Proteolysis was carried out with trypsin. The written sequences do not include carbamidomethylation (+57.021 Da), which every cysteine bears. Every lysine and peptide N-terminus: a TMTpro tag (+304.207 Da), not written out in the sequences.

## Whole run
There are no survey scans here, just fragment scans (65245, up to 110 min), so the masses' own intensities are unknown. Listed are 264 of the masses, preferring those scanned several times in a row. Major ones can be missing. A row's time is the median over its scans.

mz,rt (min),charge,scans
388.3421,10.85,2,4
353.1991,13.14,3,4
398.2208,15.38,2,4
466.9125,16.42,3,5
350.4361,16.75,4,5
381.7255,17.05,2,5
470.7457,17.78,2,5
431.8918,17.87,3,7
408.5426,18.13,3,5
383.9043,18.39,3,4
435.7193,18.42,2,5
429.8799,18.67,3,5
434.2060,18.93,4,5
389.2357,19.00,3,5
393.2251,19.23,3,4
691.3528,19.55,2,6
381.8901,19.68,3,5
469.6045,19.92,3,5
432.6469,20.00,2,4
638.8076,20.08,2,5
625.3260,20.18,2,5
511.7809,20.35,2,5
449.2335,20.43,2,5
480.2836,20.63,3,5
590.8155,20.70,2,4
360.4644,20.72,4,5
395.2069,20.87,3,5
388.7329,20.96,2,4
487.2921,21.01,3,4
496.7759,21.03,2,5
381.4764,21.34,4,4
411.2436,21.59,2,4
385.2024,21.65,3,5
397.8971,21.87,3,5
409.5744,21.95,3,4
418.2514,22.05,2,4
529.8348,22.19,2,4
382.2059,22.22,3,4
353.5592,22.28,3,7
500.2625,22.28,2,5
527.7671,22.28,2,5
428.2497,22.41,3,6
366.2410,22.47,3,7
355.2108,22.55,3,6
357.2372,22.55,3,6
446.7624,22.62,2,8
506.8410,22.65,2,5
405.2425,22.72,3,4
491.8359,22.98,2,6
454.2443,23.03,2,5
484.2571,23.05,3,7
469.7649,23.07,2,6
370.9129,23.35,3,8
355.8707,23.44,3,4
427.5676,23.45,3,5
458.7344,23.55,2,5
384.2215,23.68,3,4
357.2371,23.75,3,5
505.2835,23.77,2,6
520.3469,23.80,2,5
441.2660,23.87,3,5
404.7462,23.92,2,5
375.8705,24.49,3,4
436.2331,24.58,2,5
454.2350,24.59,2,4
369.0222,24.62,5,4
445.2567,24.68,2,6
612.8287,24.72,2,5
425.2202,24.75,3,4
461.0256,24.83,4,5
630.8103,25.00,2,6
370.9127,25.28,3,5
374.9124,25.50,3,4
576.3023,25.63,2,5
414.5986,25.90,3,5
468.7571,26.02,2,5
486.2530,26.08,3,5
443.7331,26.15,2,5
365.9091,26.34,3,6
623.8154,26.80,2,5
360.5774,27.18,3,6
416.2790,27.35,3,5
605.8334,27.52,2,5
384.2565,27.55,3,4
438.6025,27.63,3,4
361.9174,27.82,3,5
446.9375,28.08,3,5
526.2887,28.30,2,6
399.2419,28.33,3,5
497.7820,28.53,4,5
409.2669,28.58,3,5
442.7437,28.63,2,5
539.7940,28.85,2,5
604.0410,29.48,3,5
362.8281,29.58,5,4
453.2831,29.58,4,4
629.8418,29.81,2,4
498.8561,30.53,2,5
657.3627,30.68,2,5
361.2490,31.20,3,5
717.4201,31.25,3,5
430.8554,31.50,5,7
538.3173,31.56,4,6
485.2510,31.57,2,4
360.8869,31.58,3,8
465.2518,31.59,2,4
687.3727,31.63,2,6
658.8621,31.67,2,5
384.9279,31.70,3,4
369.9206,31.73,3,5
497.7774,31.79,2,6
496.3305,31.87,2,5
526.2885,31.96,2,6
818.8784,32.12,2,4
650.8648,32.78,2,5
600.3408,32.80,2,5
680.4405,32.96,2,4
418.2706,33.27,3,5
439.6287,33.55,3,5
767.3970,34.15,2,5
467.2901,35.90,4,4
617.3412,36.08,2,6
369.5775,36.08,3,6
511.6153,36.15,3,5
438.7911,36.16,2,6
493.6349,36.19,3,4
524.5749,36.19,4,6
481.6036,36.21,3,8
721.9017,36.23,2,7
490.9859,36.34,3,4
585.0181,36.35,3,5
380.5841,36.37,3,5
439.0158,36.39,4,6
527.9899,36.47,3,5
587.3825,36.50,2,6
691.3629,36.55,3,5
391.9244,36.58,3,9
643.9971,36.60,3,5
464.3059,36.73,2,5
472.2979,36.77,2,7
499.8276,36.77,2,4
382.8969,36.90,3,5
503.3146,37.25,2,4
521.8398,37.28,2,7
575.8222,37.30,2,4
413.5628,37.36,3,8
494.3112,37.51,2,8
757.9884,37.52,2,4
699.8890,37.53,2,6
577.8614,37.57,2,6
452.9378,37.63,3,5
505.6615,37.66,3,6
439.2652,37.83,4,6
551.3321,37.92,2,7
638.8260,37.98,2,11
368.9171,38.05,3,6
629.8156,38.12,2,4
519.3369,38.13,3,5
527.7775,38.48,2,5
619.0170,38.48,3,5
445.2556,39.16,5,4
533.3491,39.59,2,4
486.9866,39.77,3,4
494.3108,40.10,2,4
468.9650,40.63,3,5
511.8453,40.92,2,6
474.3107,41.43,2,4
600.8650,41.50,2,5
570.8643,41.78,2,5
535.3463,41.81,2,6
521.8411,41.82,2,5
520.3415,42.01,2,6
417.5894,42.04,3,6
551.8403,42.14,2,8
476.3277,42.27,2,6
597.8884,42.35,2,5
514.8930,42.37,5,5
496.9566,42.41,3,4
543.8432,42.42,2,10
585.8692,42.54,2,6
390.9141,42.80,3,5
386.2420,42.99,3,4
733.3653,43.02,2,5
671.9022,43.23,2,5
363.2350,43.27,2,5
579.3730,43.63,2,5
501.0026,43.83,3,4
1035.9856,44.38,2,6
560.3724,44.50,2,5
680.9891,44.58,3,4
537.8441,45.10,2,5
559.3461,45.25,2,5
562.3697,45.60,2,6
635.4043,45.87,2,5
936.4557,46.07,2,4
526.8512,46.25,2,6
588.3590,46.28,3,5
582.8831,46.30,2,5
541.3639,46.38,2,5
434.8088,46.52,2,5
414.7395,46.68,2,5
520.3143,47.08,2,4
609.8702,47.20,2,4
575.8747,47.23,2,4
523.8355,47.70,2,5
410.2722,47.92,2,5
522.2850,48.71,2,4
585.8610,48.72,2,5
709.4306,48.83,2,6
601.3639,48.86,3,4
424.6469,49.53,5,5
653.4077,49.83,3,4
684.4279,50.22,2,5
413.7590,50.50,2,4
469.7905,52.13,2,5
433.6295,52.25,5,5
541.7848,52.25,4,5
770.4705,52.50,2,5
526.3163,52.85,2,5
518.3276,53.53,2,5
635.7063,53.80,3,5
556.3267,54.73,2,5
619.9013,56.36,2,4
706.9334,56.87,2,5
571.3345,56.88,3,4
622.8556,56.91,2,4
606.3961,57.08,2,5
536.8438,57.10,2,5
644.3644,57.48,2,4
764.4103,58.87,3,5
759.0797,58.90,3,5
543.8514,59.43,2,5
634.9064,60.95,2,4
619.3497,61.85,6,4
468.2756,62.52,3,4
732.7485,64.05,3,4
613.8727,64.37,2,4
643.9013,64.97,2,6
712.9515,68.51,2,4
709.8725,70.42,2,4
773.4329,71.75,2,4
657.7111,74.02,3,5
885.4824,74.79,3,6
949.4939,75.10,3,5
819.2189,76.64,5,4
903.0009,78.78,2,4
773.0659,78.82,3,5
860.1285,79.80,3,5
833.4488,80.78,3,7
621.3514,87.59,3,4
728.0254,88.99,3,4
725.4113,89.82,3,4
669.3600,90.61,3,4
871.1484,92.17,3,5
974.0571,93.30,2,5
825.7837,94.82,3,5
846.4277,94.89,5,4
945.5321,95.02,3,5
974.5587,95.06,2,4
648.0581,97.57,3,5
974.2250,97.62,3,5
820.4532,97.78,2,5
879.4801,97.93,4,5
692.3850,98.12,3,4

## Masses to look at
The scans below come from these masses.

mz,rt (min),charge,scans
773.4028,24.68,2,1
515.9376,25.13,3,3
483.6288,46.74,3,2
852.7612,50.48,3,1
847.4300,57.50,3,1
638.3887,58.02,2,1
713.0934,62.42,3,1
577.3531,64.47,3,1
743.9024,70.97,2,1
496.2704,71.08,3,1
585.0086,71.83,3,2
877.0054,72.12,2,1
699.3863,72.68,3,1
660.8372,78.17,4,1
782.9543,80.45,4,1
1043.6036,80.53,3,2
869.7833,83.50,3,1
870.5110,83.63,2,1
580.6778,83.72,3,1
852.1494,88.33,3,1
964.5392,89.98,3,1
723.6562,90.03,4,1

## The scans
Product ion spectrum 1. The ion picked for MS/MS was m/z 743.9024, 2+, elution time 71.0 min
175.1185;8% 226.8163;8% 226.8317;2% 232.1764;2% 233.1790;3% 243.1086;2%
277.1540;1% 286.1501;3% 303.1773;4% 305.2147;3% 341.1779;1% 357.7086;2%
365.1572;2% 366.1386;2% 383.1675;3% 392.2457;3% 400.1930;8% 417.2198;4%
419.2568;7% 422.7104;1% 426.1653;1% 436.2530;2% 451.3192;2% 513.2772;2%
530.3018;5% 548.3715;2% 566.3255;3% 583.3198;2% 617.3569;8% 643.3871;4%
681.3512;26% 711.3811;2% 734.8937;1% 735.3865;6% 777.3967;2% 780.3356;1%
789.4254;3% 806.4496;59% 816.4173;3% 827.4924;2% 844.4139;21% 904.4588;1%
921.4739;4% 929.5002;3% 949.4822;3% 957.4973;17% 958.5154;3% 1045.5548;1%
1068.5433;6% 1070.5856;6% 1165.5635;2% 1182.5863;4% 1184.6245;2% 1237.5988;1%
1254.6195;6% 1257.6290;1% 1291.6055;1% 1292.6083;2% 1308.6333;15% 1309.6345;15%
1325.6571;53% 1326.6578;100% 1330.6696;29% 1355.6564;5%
Fragment assignments:
175.1185 y1
286.1501 y2-17
303.1773 y2
305.2147 cleaved tag
400.1930 y3-17
417.2198 y3
419.2568 b1
426.1653 internal-FDY
513.2772 y4-17
530.3018 y4
566.3255 b2
643.3871 y5
681.3512 b3
734.8937 prec-18^2
735.3865 prec-17^2
789.4254 y6-17
806.4496 y6
816.4173 a4
844.4139 b4
904.4588 y7-17
921.4739 y7
929.5002 a5
957.4973 b5
1068.5433 y8
1070.5856 b6
1184.6245 b7
Peptide: NFDYLLNQR - confident

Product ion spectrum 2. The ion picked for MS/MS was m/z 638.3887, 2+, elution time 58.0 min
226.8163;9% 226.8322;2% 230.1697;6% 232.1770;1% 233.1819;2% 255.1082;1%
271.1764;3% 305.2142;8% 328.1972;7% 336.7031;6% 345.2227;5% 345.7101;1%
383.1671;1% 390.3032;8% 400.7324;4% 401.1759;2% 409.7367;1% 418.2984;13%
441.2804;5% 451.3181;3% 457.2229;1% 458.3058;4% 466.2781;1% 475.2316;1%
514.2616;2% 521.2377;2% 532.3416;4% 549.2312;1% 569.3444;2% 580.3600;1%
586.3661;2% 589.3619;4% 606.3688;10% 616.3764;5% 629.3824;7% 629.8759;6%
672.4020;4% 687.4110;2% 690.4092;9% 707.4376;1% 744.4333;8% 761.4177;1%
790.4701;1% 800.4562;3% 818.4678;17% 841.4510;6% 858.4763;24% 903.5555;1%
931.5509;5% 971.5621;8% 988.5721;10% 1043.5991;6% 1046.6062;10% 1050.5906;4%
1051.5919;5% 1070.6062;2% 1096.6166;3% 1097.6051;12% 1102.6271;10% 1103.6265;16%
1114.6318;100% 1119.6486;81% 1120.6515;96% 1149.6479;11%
Fragment assignments:
271.1764 y2-17
305.2142 cleaved tag
328.1972 y3-17
345.2227 y3
390.3032 a1
401.1759 internal-NGTQ
418.2984 b1
441.2804 y4-17
458.3058 y4
532.3416 b2
569.3444 y5-17
586.3661 y5
589.3619 b3
629.3824 prec-18^2
629.8759 prec-17^2
672.4020 b4-18
687.4110 y6
690.4092 b4
744.4333 y7
790.4701 a5
800.4562 b5-18
818.4678 b5
841.4510 y8-17
858.4763 y8
903.5555 a6
931.5509 b6
988.5721 b7
Peptide: INGTQLGLR - confident

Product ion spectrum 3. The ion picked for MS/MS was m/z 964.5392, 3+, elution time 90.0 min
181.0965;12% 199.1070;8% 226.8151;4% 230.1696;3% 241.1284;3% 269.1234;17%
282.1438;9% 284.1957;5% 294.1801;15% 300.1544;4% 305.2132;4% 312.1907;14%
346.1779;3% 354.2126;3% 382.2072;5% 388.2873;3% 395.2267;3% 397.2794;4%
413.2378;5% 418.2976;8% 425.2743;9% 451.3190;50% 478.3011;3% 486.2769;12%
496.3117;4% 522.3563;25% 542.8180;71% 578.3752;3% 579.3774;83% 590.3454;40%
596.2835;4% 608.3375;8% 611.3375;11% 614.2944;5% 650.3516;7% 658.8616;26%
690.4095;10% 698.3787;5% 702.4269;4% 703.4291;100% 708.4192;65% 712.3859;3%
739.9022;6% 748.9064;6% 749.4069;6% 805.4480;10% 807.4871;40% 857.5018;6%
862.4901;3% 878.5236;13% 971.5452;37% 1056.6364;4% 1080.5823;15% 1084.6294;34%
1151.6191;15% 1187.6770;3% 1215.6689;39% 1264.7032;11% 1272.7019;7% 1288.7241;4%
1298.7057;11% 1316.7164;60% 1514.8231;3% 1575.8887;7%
Fragment assignments:
181.0965 internal-TP-18
199.1070 internal-TP
269.1234 internal-PGN
282.1438 internal-TPT-18
294.1801 internal-PTI-18
300.1544 internal-TPT
305.2132 cleaved tag
312.1907 internal-PTI
346.1779 internal-LMT
382.2072 internal-LPGN
413.2378 internal-TPTI
418.2976 b1
425.2743 internal-PTIL
451.3190 y1
496.3117 internal-PTILA
522.3563 y2
579.3774 y3
590.3454 b3
611.3375 internal-PTILAD
614.2944 internal-PGNLMT
690.4095 y4-18
703.4291 b4
708.4192 y4
807.4871 y5
857.5018 b6
878.5236 y6
971.5452 b7
1056.6364 a8
1080.5823 y8
1084.6294 b8
1151.6191 y9
1187.6770 a9
1215.6689 b9
1264.7032 y10
1288.7241 a10
1298.7057 b10-18
1316.7164 b10
1514.8231 b12
1575.8887 y13
Peptide: LGDLPGNLMTPTILADSAVEGAK - confident

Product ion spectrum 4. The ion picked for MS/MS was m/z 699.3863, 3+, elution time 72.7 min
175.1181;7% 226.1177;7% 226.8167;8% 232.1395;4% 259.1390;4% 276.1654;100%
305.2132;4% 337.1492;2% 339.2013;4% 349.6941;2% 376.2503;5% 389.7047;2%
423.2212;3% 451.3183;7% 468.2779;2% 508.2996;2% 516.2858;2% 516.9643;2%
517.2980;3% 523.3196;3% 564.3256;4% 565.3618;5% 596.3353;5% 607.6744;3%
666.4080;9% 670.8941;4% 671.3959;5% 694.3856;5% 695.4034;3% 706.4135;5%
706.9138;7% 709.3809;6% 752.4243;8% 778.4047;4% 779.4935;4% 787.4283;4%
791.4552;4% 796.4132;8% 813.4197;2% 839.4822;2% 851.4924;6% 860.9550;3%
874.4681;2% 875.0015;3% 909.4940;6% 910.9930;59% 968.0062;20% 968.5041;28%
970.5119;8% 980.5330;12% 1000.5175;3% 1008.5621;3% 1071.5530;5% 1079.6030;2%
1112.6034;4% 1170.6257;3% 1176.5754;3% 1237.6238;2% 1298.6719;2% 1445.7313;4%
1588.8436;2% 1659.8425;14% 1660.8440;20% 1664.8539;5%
Fragment assignments:
175.1181 y1
259.1390 y2-17
276.1654 y2
305.2132 cleaved tag
349.6941 y6^2
376.2503 b1
423.2212 internal-PPID
523.3196 b2
694.3856 y12^2
709.3809 b4
778.4047 b5-18
796.4132 b5
860.9550 y15^2
909.4940 b6
910.9930 b14^2
1000.5175 y8-17
1008.5621 b7
1071.5530 y9-17
1079.6030 b8
1170.6257 y10-17
Peptide: AFGESLVAYRPPIDTR - confident
Looks chimeric with: YQVGVEPQLLTNK, charge 3, m/z 699.74; its peaks: y1 451.3183, y2 565.3618, b2 596.3353, y3 666.4080, b3 695.4034, b4 752.4243, y4 779.4935, b5 851.4924, b6 980.5330

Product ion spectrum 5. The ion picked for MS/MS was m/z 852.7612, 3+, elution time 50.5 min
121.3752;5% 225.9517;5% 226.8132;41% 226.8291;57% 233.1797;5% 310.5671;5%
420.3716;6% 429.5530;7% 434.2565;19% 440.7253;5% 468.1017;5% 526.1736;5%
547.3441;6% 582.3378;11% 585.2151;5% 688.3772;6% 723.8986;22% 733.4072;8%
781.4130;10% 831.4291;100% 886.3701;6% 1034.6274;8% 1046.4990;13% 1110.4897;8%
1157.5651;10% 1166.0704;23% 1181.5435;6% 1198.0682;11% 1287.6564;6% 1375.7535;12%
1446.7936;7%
Fragment assignments:
434.2565 b1
547.3441 b2
582.3378 y7^2
585.2151 internal-PDENE
688.3772 y9^2
723.8986 y10^2
733.4072 b4
781.4130 y11^2
831.4291 prec-64^3
1034.6274 y6
1046.4990 b7-64
1110.4897 b7
1181.5435 b8
1375.7535 y9
1446.7936 y10
Peptide: ELGEM[Oxidation]DDAPDENEALKR - confident

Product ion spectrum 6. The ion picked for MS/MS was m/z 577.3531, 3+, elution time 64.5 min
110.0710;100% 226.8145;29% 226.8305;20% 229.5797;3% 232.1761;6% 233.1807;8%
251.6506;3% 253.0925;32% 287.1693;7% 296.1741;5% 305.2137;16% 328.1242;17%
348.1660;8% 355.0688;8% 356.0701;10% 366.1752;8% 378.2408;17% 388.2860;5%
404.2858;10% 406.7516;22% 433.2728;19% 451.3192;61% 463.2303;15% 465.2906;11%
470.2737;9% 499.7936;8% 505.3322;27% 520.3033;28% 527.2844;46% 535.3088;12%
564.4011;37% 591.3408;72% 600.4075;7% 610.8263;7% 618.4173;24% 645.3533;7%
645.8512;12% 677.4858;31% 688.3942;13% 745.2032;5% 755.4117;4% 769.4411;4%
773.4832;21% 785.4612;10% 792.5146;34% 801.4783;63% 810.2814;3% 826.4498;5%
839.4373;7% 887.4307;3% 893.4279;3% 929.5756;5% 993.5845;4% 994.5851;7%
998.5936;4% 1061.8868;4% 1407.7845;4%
Fragment assignments:
110.0710 Imm-H
253.0925 internal-HD
305.2137 cleaved tag
366.1752 internal-LHD
433.2728 b1
451.3192 y1
463.2303 internal-PLHD
465.2906 y5^2
520.3033 b2
527.2844 b7^2
564.4011 y2
591.3408 b3
677.4858 y3
688.3942 b4
773.4832 a5
792.5146 y4
801.4783 b5
929.5756 y5
Peptide: QSAPLHDLLK - confident

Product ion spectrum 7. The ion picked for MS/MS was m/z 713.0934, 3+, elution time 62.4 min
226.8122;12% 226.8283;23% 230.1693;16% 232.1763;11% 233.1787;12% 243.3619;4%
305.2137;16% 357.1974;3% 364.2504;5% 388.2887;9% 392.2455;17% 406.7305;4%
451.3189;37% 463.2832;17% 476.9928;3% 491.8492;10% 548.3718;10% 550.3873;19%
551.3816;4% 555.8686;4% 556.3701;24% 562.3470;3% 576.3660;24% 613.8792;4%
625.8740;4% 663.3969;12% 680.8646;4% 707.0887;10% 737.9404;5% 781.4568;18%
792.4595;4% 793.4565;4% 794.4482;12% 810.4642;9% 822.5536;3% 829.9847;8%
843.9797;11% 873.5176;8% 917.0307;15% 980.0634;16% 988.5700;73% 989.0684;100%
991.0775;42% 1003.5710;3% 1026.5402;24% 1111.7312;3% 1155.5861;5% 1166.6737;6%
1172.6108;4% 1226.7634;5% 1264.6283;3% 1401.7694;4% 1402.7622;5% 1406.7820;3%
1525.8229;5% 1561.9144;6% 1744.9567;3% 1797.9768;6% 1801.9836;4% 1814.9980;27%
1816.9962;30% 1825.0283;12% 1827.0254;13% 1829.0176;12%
Fragment assignments:
305.2137 cleaved tag
364.2504 a1
392.2455 b1
451.3189 y1
463.2832 b2
491.8492 y3^2
548.3718 a3
550.3873 y2
556.3701 y4^2
576.3660 b3
613.8792 y5^2
663.3969 b4
707.0887 prec-18^3
737.9404 y7^2
781.4568 y8^2
792.4595 b5-18
794.4482 b9^2
810.4642 b5
843.9797 b10^2
873.5176 y10^2
1026.5402 b7
1111.7312 y4
1155.5861 b8
1226.7634 y5
1561.9144 y8
Peptide: SAISFTDEKVK - confident

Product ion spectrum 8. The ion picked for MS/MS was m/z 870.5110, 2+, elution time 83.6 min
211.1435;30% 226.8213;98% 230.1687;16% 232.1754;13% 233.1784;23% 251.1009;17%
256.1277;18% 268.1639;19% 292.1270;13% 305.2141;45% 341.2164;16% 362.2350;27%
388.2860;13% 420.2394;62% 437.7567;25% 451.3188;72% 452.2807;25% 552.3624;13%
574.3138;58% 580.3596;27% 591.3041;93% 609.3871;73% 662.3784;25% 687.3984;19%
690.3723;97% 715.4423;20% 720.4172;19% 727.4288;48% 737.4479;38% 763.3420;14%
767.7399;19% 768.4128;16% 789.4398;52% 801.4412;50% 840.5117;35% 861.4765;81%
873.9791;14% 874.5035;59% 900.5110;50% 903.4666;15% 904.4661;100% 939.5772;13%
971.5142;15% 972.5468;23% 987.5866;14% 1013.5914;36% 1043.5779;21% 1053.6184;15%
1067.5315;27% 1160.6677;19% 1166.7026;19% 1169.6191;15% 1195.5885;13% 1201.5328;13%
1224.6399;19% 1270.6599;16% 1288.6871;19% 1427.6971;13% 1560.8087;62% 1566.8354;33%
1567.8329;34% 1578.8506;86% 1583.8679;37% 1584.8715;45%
Fragment assignments:
305.2141 cleaved tag
362.2350 b1
451.3188 y1
574.3138 b3
580.3596 y2
687.3984 b4
727.4288 y3
801.4412 b5
840.5117 y4
900.5110 b6
939.5772 y5
1013.5914 b7
1053.6184 y6
1160.6677 b8
1166.7026 y7
Peptide: GPDLNVLFEK - confident
Looks chimeric with: NGNVVDYQTGPIIWGEPGTNGQHAFYQLIHQGTK, charge 5, m/z 870.45; its peaks: y2 552.3624, y3 609.3871, y4 737.4479, y5 874.5035, y6 987.5866

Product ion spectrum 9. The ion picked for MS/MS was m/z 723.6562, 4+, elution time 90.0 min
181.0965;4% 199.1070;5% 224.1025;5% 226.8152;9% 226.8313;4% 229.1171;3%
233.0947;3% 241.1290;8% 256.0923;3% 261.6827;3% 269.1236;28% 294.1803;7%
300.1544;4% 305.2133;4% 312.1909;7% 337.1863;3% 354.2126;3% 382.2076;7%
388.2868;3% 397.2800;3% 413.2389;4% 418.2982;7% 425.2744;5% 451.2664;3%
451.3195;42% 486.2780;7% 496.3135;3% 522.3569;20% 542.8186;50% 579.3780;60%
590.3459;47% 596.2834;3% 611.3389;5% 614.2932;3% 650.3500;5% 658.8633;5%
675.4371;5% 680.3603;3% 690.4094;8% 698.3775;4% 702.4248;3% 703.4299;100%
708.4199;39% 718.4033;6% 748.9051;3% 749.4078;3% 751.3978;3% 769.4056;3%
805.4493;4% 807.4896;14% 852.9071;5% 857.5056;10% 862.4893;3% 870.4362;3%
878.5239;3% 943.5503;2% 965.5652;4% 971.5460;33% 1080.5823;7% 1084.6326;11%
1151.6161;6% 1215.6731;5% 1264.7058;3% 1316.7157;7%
Same neutral mass as scan 3, in a different charge state and at about the same time. The peaks in common include scan 3's y2, y3, y4, y5, y6, y8, y9 and y10.
Fragment assignments:
181.0965 internal-TP-18
199.1070 internal-TP
229.1171 internal-DL
233.0947 internal-MT
261.6827 y2^2
269.1236 internal-PGN
294.1803 internal-PTI-18
300.1544 internal-TPT
305.2133 cleaved tag
312.1909 internal-PTI
382.2076 internal-LPGN
413.2389 internal-TPTI
418.2982 b1
425.2744 internal-PTIL
451.3195 y1
496.3135 internal-PTILA
522.3569 y2
579.3780 y3
590.3459 b3
611.3389 internal-PTILAD
614.2932 internal-PGNLMT
675.4371 a4
690.4094 y4-18
703.4299 b4
708.4199 y4
807.4896 y5
857.5056 b6
878.5239 y6
943.5503 a7
965.5652 y7
971.5460 b7
1080.5823 y8
1084.6326 b8
1151.6161 y9
1215.6731 b9
1264.7058 y10
1316.7157 b10
Peptide: LGDLPGNLMTPTILADSAVEGAK - confident

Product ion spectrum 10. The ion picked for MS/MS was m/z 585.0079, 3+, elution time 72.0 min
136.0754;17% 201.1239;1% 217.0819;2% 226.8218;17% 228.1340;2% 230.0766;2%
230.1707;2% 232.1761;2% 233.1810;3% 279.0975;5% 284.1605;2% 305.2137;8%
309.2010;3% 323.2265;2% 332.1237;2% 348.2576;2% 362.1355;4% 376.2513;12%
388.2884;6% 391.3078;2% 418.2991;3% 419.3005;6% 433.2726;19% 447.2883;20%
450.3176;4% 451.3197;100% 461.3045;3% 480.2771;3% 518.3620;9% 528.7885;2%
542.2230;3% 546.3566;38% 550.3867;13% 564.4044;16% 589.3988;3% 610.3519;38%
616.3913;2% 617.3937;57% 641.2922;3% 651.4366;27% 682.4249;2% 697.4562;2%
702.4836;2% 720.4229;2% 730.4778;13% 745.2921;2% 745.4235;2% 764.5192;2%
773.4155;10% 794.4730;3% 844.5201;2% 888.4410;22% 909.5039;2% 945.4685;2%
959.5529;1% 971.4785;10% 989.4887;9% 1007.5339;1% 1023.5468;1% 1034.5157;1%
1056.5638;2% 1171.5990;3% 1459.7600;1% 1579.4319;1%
Fragment assignments:
136.0754 Imm-Y
201.1239 internal-LS
217.0819 internal-DT
279.0975 internal-YD
305.2137 cleaved tag
348.2576 a1
376.2513 b1
447.2883 b2
451.3197 y1
564.4044 y2
610.3519 b3
651.4366 y3
745.4235 a4
764.5192 y4
773.4155 b4
888.4410 b5
971.4785 b6-18
989.4887 b6
1171.5990 b8-18
Peptide: AAYYDTLSLK - confident

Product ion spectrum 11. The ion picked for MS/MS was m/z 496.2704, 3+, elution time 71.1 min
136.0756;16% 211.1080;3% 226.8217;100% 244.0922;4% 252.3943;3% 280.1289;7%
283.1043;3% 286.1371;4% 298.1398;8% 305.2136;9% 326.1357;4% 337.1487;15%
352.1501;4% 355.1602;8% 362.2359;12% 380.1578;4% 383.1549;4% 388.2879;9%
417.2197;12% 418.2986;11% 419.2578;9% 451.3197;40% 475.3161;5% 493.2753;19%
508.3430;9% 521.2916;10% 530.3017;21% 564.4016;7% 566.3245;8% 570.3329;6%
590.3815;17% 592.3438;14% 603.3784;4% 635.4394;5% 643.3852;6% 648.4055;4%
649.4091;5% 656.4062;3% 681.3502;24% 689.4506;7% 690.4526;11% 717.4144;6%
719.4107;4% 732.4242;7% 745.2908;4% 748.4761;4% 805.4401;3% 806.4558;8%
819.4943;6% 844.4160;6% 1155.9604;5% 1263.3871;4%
Same neutral mass as scan 1, at another charge and at about the same time. Shared peaks include scan 1's b1, b2, b3, b4, y3, y4, y5 and y6.
Fragment assignments:
136.0756 Imm-Y
305.2136 cleaved tag
417.2197 y3
419.2578 b1
530.3017 y4
566.3245 b2
643.3852 y5
681.3502 b3
806.4558 y6
844.4160 b4
Peptide: NFDYLLNQR - confident

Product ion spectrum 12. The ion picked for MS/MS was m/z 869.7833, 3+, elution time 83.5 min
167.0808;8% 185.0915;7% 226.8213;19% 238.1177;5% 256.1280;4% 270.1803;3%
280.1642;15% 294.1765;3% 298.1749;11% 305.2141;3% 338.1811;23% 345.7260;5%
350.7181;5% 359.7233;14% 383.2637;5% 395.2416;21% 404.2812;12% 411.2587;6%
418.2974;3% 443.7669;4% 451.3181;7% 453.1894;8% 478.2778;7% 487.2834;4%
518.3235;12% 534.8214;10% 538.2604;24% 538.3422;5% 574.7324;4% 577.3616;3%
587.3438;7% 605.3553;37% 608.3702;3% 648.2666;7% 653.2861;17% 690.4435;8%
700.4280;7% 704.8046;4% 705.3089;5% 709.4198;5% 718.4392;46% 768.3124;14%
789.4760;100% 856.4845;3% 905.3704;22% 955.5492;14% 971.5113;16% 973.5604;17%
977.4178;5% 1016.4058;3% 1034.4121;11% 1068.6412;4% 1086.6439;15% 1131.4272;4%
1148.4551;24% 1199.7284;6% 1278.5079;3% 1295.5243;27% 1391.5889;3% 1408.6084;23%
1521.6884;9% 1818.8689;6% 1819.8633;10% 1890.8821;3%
Fragment assignments:
167.0808 internal-PS-18
185.0915 internal-PS
238.1177 internal-APS-18
256.1280 internal-APS
280.1642 internal-PSL-18
298.1749 internal-PSL
305.2141 cleaved tag
338.1811 y2
404.2812 b1
411.2587 internal-PSLI
453.1894 y7^2
518.3235 b2
538.2604 y4
574.7324 y9^2
577.3616 a3
587.3438 b3-18
605.3553 b3
648.2666 y10^2
653.2861 y5
690.4435 a4
700.4280 b4-18
704.8046 y11^2
705.3089 y11^2 13C
718.4392 b4
768.3124 y6
789.4760 b5
905.3704 y7
955.5492 b7-18
973.5604 b7
1016.4058 y8-18
1034.4121 y8
1068.6412 b8-18
1086.6439 b8
1131.4272 y9-17
1148.4551 y9
1199.7284 b9
1278.5079 y10-17
1295.5243 y10
1391.5889 y11-17
1408.6084 y11
1521.6884 y12
1818.8689 y15
1819.8633 y15 13C
Peptide: VNSIAPSLILFNEHDDAEYR - confident

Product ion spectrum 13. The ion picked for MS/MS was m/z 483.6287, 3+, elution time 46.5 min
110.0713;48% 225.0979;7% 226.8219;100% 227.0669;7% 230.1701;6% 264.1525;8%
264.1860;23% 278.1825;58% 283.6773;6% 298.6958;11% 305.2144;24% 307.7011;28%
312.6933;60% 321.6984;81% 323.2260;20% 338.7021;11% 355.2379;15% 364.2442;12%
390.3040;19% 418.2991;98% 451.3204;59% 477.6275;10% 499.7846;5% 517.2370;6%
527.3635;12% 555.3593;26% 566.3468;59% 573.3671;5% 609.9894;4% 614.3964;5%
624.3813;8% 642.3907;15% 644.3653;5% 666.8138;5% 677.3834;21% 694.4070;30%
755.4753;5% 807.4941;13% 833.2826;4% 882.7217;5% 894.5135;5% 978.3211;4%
Fragment assignments:
110.0713 Imm-H
225.0979 internal-HS
278.1825 b2^2
283.6773 y2^2
305.2144 cleaved tag
312.6933 b3-18^2
321.6984 b3^2
338.7021 y3-18^2
390.3040 a1
418.2991 b1
451.3204 y1
477.6275 prec-18^3
499.7846 b6^2
527.3635 a2
555.3593 b2
566.3468 y2
614.3964 a3
624.3813 b3-18
642.3907 b3
677.3834 y3-17
694.4070 y3
755.4753 b4
807.4941 y4
Peptide: LHSLQDK - confident

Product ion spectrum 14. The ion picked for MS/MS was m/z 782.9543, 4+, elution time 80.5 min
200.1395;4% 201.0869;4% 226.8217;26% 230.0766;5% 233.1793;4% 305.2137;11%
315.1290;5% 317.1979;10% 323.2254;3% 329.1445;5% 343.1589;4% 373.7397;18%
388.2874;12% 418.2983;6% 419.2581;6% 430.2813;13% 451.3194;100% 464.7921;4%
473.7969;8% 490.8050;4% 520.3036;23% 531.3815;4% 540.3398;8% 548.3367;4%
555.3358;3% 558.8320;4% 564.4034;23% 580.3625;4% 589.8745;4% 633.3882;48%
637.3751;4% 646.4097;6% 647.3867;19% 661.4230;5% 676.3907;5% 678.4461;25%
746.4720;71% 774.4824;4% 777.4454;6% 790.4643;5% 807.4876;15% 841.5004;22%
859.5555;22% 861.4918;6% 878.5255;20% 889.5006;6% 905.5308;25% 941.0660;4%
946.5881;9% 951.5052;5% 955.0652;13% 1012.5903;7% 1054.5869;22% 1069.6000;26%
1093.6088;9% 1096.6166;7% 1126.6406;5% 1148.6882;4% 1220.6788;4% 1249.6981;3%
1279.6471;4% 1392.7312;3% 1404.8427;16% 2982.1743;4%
Fragment assignments:
201.0869 internal-AE
230.0766 internal-ND
305.2137 cleaved tag
315.1290 internal-AEN
329.1445 internal-VND
343.1589 internal-NDI
419.2581 b1
451.3194 y1
520.3036 b2
548.3367 internal-DK
564.4034 y2
633.3882 b3
661.4230 y3-17
676.3907 internal-DKQ
678.4461 y3
746.4720 b4
774.4824 internal-KQVN
777.4454 internal-TDKQ
790.4643 y4-17
807.4876 y4
841.5004 b10^2
859.5555 b5
861.4918 y5-17
878.5255 y5
905.5308 b11^2
946.5881 b6
955.0652 b12^2
1069.6000 b14^2
1220.6788 y8
1249.6981 b9
Peptide: NTLLLSSTDKQVNDIAENIK - confident

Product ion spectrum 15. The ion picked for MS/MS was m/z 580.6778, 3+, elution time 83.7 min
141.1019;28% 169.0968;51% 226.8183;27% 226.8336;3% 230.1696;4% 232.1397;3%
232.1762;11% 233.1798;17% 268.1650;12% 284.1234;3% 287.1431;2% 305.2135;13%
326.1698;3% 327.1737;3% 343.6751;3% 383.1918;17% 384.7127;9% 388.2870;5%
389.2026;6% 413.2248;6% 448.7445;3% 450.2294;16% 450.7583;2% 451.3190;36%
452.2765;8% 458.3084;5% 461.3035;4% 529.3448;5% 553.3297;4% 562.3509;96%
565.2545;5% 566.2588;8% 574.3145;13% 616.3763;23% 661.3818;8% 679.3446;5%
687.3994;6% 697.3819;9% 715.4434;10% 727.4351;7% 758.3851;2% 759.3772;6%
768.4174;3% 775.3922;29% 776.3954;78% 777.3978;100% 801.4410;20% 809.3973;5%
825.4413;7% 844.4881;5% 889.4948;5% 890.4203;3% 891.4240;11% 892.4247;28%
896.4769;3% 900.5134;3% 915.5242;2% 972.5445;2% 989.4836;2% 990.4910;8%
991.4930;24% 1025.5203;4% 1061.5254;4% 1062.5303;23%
The same neutral mass as scan 8, at another charge and at about the same time. Recurring here: scan 8's b3, b4, b5, b6, y1 and y3.
Fragment assignments:
305.2135 cleaved tag
326.1698 internal-PDL
451.3190 y1
562.3509 y2-18
574.3145 b3
687.3994 b4
727.4351 y3
801.4410 b5
900.5134 b6
Peptide: GPDLNVLFEK - confident

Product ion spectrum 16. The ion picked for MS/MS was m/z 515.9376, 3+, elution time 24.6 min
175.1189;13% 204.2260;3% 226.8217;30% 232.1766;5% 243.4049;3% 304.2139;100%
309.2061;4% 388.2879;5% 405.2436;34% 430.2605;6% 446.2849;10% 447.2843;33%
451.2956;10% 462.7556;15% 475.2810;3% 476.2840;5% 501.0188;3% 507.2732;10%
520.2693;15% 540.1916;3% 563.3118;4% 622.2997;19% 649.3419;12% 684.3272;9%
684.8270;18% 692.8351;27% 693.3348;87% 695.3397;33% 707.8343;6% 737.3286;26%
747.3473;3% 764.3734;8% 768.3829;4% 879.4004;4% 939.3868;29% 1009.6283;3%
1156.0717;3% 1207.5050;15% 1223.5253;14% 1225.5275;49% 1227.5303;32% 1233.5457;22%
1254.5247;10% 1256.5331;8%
Fragment assignments:
175.1189 y1
304.2139 y2^2
405.2436 y4^2
462.7556 y5^2
507.2732 b2
520.2693 y6^2
622.2997 b3
737.3286 b4
939.3868 b6
Peptide: SDDDSDKR - confident

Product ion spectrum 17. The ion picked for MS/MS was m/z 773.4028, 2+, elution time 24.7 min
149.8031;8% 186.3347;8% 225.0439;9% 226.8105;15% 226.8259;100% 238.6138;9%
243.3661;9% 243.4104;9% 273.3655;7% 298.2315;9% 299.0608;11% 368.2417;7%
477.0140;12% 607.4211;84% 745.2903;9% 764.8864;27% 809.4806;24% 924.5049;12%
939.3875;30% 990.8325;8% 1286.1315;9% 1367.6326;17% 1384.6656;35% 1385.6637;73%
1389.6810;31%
Fragment assignments:
607.4211 y2
764.8864 prec-17^2
809.4806 y4
924.5049 y5
939.3875 b6
Peptide: SDDDSDKR - probable

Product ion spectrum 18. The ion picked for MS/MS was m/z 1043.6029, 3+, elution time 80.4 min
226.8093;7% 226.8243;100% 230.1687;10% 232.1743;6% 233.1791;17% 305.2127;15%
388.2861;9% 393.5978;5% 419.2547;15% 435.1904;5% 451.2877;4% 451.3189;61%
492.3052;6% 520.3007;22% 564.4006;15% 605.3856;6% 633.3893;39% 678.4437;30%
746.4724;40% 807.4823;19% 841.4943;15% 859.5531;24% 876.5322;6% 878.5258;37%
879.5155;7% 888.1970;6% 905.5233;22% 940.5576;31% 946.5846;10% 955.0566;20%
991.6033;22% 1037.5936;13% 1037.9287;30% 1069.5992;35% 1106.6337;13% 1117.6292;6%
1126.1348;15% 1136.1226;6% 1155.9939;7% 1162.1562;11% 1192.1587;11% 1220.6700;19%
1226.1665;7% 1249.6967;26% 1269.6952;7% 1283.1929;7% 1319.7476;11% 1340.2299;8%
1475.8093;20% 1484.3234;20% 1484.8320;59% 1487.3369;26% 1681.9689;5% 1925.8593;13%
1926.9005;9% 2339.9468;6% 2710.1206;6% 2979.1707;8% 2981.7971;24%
Same neutral mass as scan 14, in a different charge state and at about the same time. Recurring here: that scan's b12^2, b14^2, y1, y2, y3, y4, y5 and y8.
Fragment assignments:
305.2127 cleaved tag
419.2547 b1
451.3189 y1
492.3052 a2
520.3007 b2
564.4006 y2
605.3856 a3
633.3893 b3
678.4437 y3
746.4724 b4
807.4823 y4
841.4943 b10^2
859.5531 b5
878.5258 y5
905.5233 b11^2
940.5576 y11^2
946.5846 b6
955.0566 b12^2
991.6033 y6
1037.5936 prec-18^3
1037.9287 prec-17^3
1069.5992 b14^2
1106.6337 y7
1117.6292 b8-17
1126.1348 b15^2
1192.1587 y16^2
1220.6700 y8
1226.1665 b17^2
1249.6967 b9
1283.1929 b18^2
1319.7476 y9
1681.9689 b10
Peptide: NTLLLSSTDKQVNDIAENIK - confident

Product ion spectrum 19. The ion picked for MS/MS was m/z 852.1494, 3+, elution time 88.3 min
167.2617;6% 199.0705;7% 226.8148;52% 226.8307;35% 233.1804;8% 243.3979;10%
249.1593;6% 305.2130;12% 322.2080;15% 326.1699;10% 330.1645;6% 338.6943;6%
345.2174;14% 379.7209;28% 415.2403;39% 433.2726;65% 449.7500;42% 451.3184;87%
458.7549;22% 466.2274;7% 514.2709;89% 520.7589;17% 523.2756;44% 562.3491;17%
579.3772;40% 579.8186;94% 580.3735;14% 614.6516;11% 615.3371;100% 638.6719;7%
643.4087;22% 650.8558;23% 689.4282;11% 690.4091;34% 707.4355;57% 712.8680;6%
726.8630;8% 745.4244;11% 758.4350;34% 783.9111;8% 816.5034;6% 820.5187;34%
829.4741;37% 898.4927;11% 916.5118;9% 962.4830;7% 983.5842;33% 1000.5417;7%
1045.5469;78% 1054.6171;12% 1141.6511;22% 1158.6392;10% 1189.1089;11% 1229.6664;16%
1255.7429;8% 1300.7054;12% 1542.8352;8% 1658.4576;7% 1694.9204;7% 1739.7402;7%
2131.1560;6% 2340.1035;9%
Fragment assignments:
305.2130 cleaved tag
326.1699 internal-PLD
330.1645 internal-SEL
433.2726 b1
451.3184 y1
562.3491 y2-17
579.3772 y2
643.4087 b3
689.4282 y3-18
690.4091 y3-17
707.4355 y3
758.4350 b4
820.5187 y4
829.4741 b5
898.4927 b6-18
916.5118 b6
983.5842 y5
1045.5469 b7
1054.6171 y6
1141.6511 y7
1158.6392 b8
1229.6664 b9
1300.7054 b10
Peptide: QPLDASELAALSAYIQQK - confident

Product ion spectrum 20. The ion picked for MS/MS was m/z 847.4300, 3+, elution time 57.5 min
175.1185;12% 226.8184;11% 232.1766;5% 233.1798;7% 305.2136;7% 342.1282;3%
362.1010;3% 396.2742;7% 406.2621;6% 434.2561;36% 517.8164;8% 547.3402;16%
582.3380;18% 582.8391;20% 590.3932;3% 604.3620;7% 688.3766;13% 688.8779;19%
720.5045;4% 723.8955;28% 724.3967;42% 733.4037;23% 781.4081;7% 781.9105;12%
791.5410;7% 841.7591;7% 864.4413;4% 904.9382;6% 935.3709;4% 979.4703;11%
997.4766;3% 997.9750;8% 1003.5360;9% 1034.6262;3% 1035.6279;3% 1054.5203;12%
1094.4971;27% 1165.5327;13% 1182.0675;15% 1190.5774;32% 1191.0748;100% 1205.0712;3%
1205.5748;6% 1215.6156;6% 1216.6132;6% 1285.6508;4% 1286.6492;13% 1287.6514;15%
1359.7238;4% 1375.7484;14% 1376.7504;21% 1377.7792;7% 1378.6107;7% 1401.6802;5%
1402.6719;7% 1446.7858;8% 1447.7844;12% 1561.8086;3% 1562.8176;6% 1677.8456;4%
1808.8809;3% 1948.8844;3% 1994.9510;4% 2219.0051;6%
Compared with scan 5, this peptide measures about 15.99 Da lighter. The peaks in common include that scan's b4, y6, y7^2, y9, y9^2, y10, y10^2 and y11^2. Shifted by that mass: scan 5's b7 to 1094.4971, b8 to 1165.5327.
Fragment assignments:
175.1185 y1
305.2136 cleaved tag
342.1282 internal-PDE
362.1010 internal-MDD
396.2742 y4^2
406.2621 a1
434.2561 b1
517.8164 y6^2
547.3402 b2
582.3380 y7^2
582.8391 y7^2 13C
590.3932 y2-17
604.3620 b3
688.3766 y9^2
688.8779 y9^2 13C
720.5045 y3
723.8955 y10^2
724.3967 y10^2 13C
733.4037 b4
781.4081 y11^2
781.9105 y11^2 13C
791.5410 y4
841.7591 prec-17^3
864.4413 b5
979.4703 b6
997.4766 y15^2
1034.6262 y6
1035.6279 y6 13C
1094.4971 b7
1165.5327 b8
1375.7484 y9
1376.7504 y9 13C
1446.7858 y10
1447.7844 y10 13C
1561.8086 y11
Peptide: ELGEMDDAPDENEALKR - confident

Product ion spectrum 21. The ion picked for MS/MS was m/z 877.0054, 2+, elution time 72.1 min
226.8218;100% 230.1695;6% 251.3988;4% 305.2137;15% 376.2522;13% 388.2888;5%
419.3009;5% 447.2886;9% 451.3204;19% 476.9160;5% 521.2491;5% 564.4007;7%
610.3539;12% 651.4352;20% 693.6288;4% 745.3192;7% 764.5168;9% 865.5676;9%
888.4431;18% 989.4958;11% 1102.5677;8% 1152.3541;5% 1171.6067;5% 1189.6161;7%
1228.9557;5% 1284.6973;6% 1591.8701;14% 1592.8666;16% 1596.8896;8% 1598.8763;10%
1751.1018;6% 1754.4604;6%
The same neutral mass as scan 10, at another charge and at about the same time. The peaks in common include that scan's b2, b3, b5, b6, y1, y2, y3 and y4.
Fragment assignments:
305.2137 cleaved tag
376.2522 b1
419.3009 a2
447.2886 b2
451.3204 y1
564.4007 y2
610.3539 b3
651.4352 y3
764.5168 y4
865.5676 y5
888.4431 b5
989.4958 b6
1102.5677 b7
1171.6067 b8-18
1189.6161 b8
1284.6973 b9-18
Peptide: AAYYDTLSLK - confident

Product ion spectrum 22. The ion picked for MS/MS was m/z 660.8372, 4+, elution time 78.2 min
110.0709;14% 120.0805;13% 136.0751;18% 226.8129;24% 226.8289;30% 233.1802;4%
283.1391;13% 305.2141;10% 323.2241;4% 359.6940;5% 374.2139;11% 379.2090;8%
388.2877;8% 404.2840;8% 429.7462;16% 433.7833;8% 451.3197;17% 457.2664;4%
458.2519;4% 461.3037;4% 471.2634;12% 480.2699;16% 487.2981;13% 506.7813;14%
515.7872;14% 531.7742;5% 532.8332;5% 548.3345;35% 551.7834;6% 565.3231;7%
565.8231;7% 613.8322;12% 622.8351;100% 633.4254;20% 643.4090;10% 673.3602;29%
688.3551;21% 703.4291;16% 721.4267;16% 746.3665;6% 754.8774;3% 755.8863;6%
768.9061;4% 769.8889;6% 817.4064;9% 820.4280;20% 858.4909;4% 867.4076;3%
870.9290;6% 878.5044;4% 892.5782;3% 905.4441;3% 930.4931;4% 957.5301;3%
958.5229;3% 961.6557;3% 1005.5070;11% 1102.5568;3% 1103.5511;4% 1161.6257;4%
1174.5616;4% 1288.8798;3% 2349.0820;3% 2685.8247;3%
Fragment assignments:
110.0709 Imm-H
120.0805 Imm-F
136.0751 Imm-Y
283.1391 internal-PGQ
305.2141 cleaved tag
374.2139 y4
429.7462 b5^2
471.2634 b6-18^2
480.2699 b6^2
487.2981 y5
506.7813 b7-18^2
515.7872 b7^2
551.7834 y11^2
565.3231 b8^2
565.8231 b8^2 13C
613.8322 b9-18^2
622.8351 b9^2
673.3602 y7
688.3551 b10^2
721.4267 b4
769.8889 b11^2
820.4280 y8
858.4909 b5
930.4931 y9-18
1005.5070 y10
1102.5568 y11
Peptide: ATMLHTAVDMYPGQFGEIGAAR - possible; ATMIHTAVDM[Oxidation]FPGQFGEIGAAR - possible

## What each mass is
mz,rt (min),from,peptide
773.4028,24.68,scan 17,SDDDSDKR
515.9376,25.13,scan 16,SDDDSDKR
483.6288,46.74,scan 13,LHSLQDK
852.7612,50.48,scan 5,ELGEM[Oxidation]DDAPDENEALKR
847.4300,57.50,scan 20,ELGEMDDAPDENEALKR
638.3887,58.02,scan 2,INGTQLGLR
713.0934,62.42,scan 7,SAISFTDEKVK
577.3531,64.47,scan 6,QSAPLHDLLK
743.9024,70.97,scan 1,NFDYLLNQR
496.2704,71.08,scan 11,NFDYLLNQR
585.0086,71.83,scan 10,AAYYDTLSLK
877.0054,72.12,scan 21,AAYYDTLSLK
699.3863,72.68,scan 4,AFGESLVAYRPPIDTR
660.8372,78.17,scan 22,ATMLHTAVDMYPGQFGEIGAAR (uncertain)
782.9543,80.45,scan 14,NTLLLSSTDKQVNDIAENIK
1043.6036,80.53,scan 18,NTLLLSSTDKQVNDIAENIK
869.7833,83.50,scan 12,VNSIAPSLILFNEHDDAEYR
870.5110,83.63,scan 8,GPDLNVLFEK
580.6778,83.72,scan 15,GPDLNVLFEK
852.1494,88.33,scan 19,QPLDASELAALSAYIQQK
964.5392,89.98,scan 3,LGDLPGNLMTPTILADSAVEGAK
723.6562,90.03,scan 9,LGDLPGNLMTPTILADSAVEGAK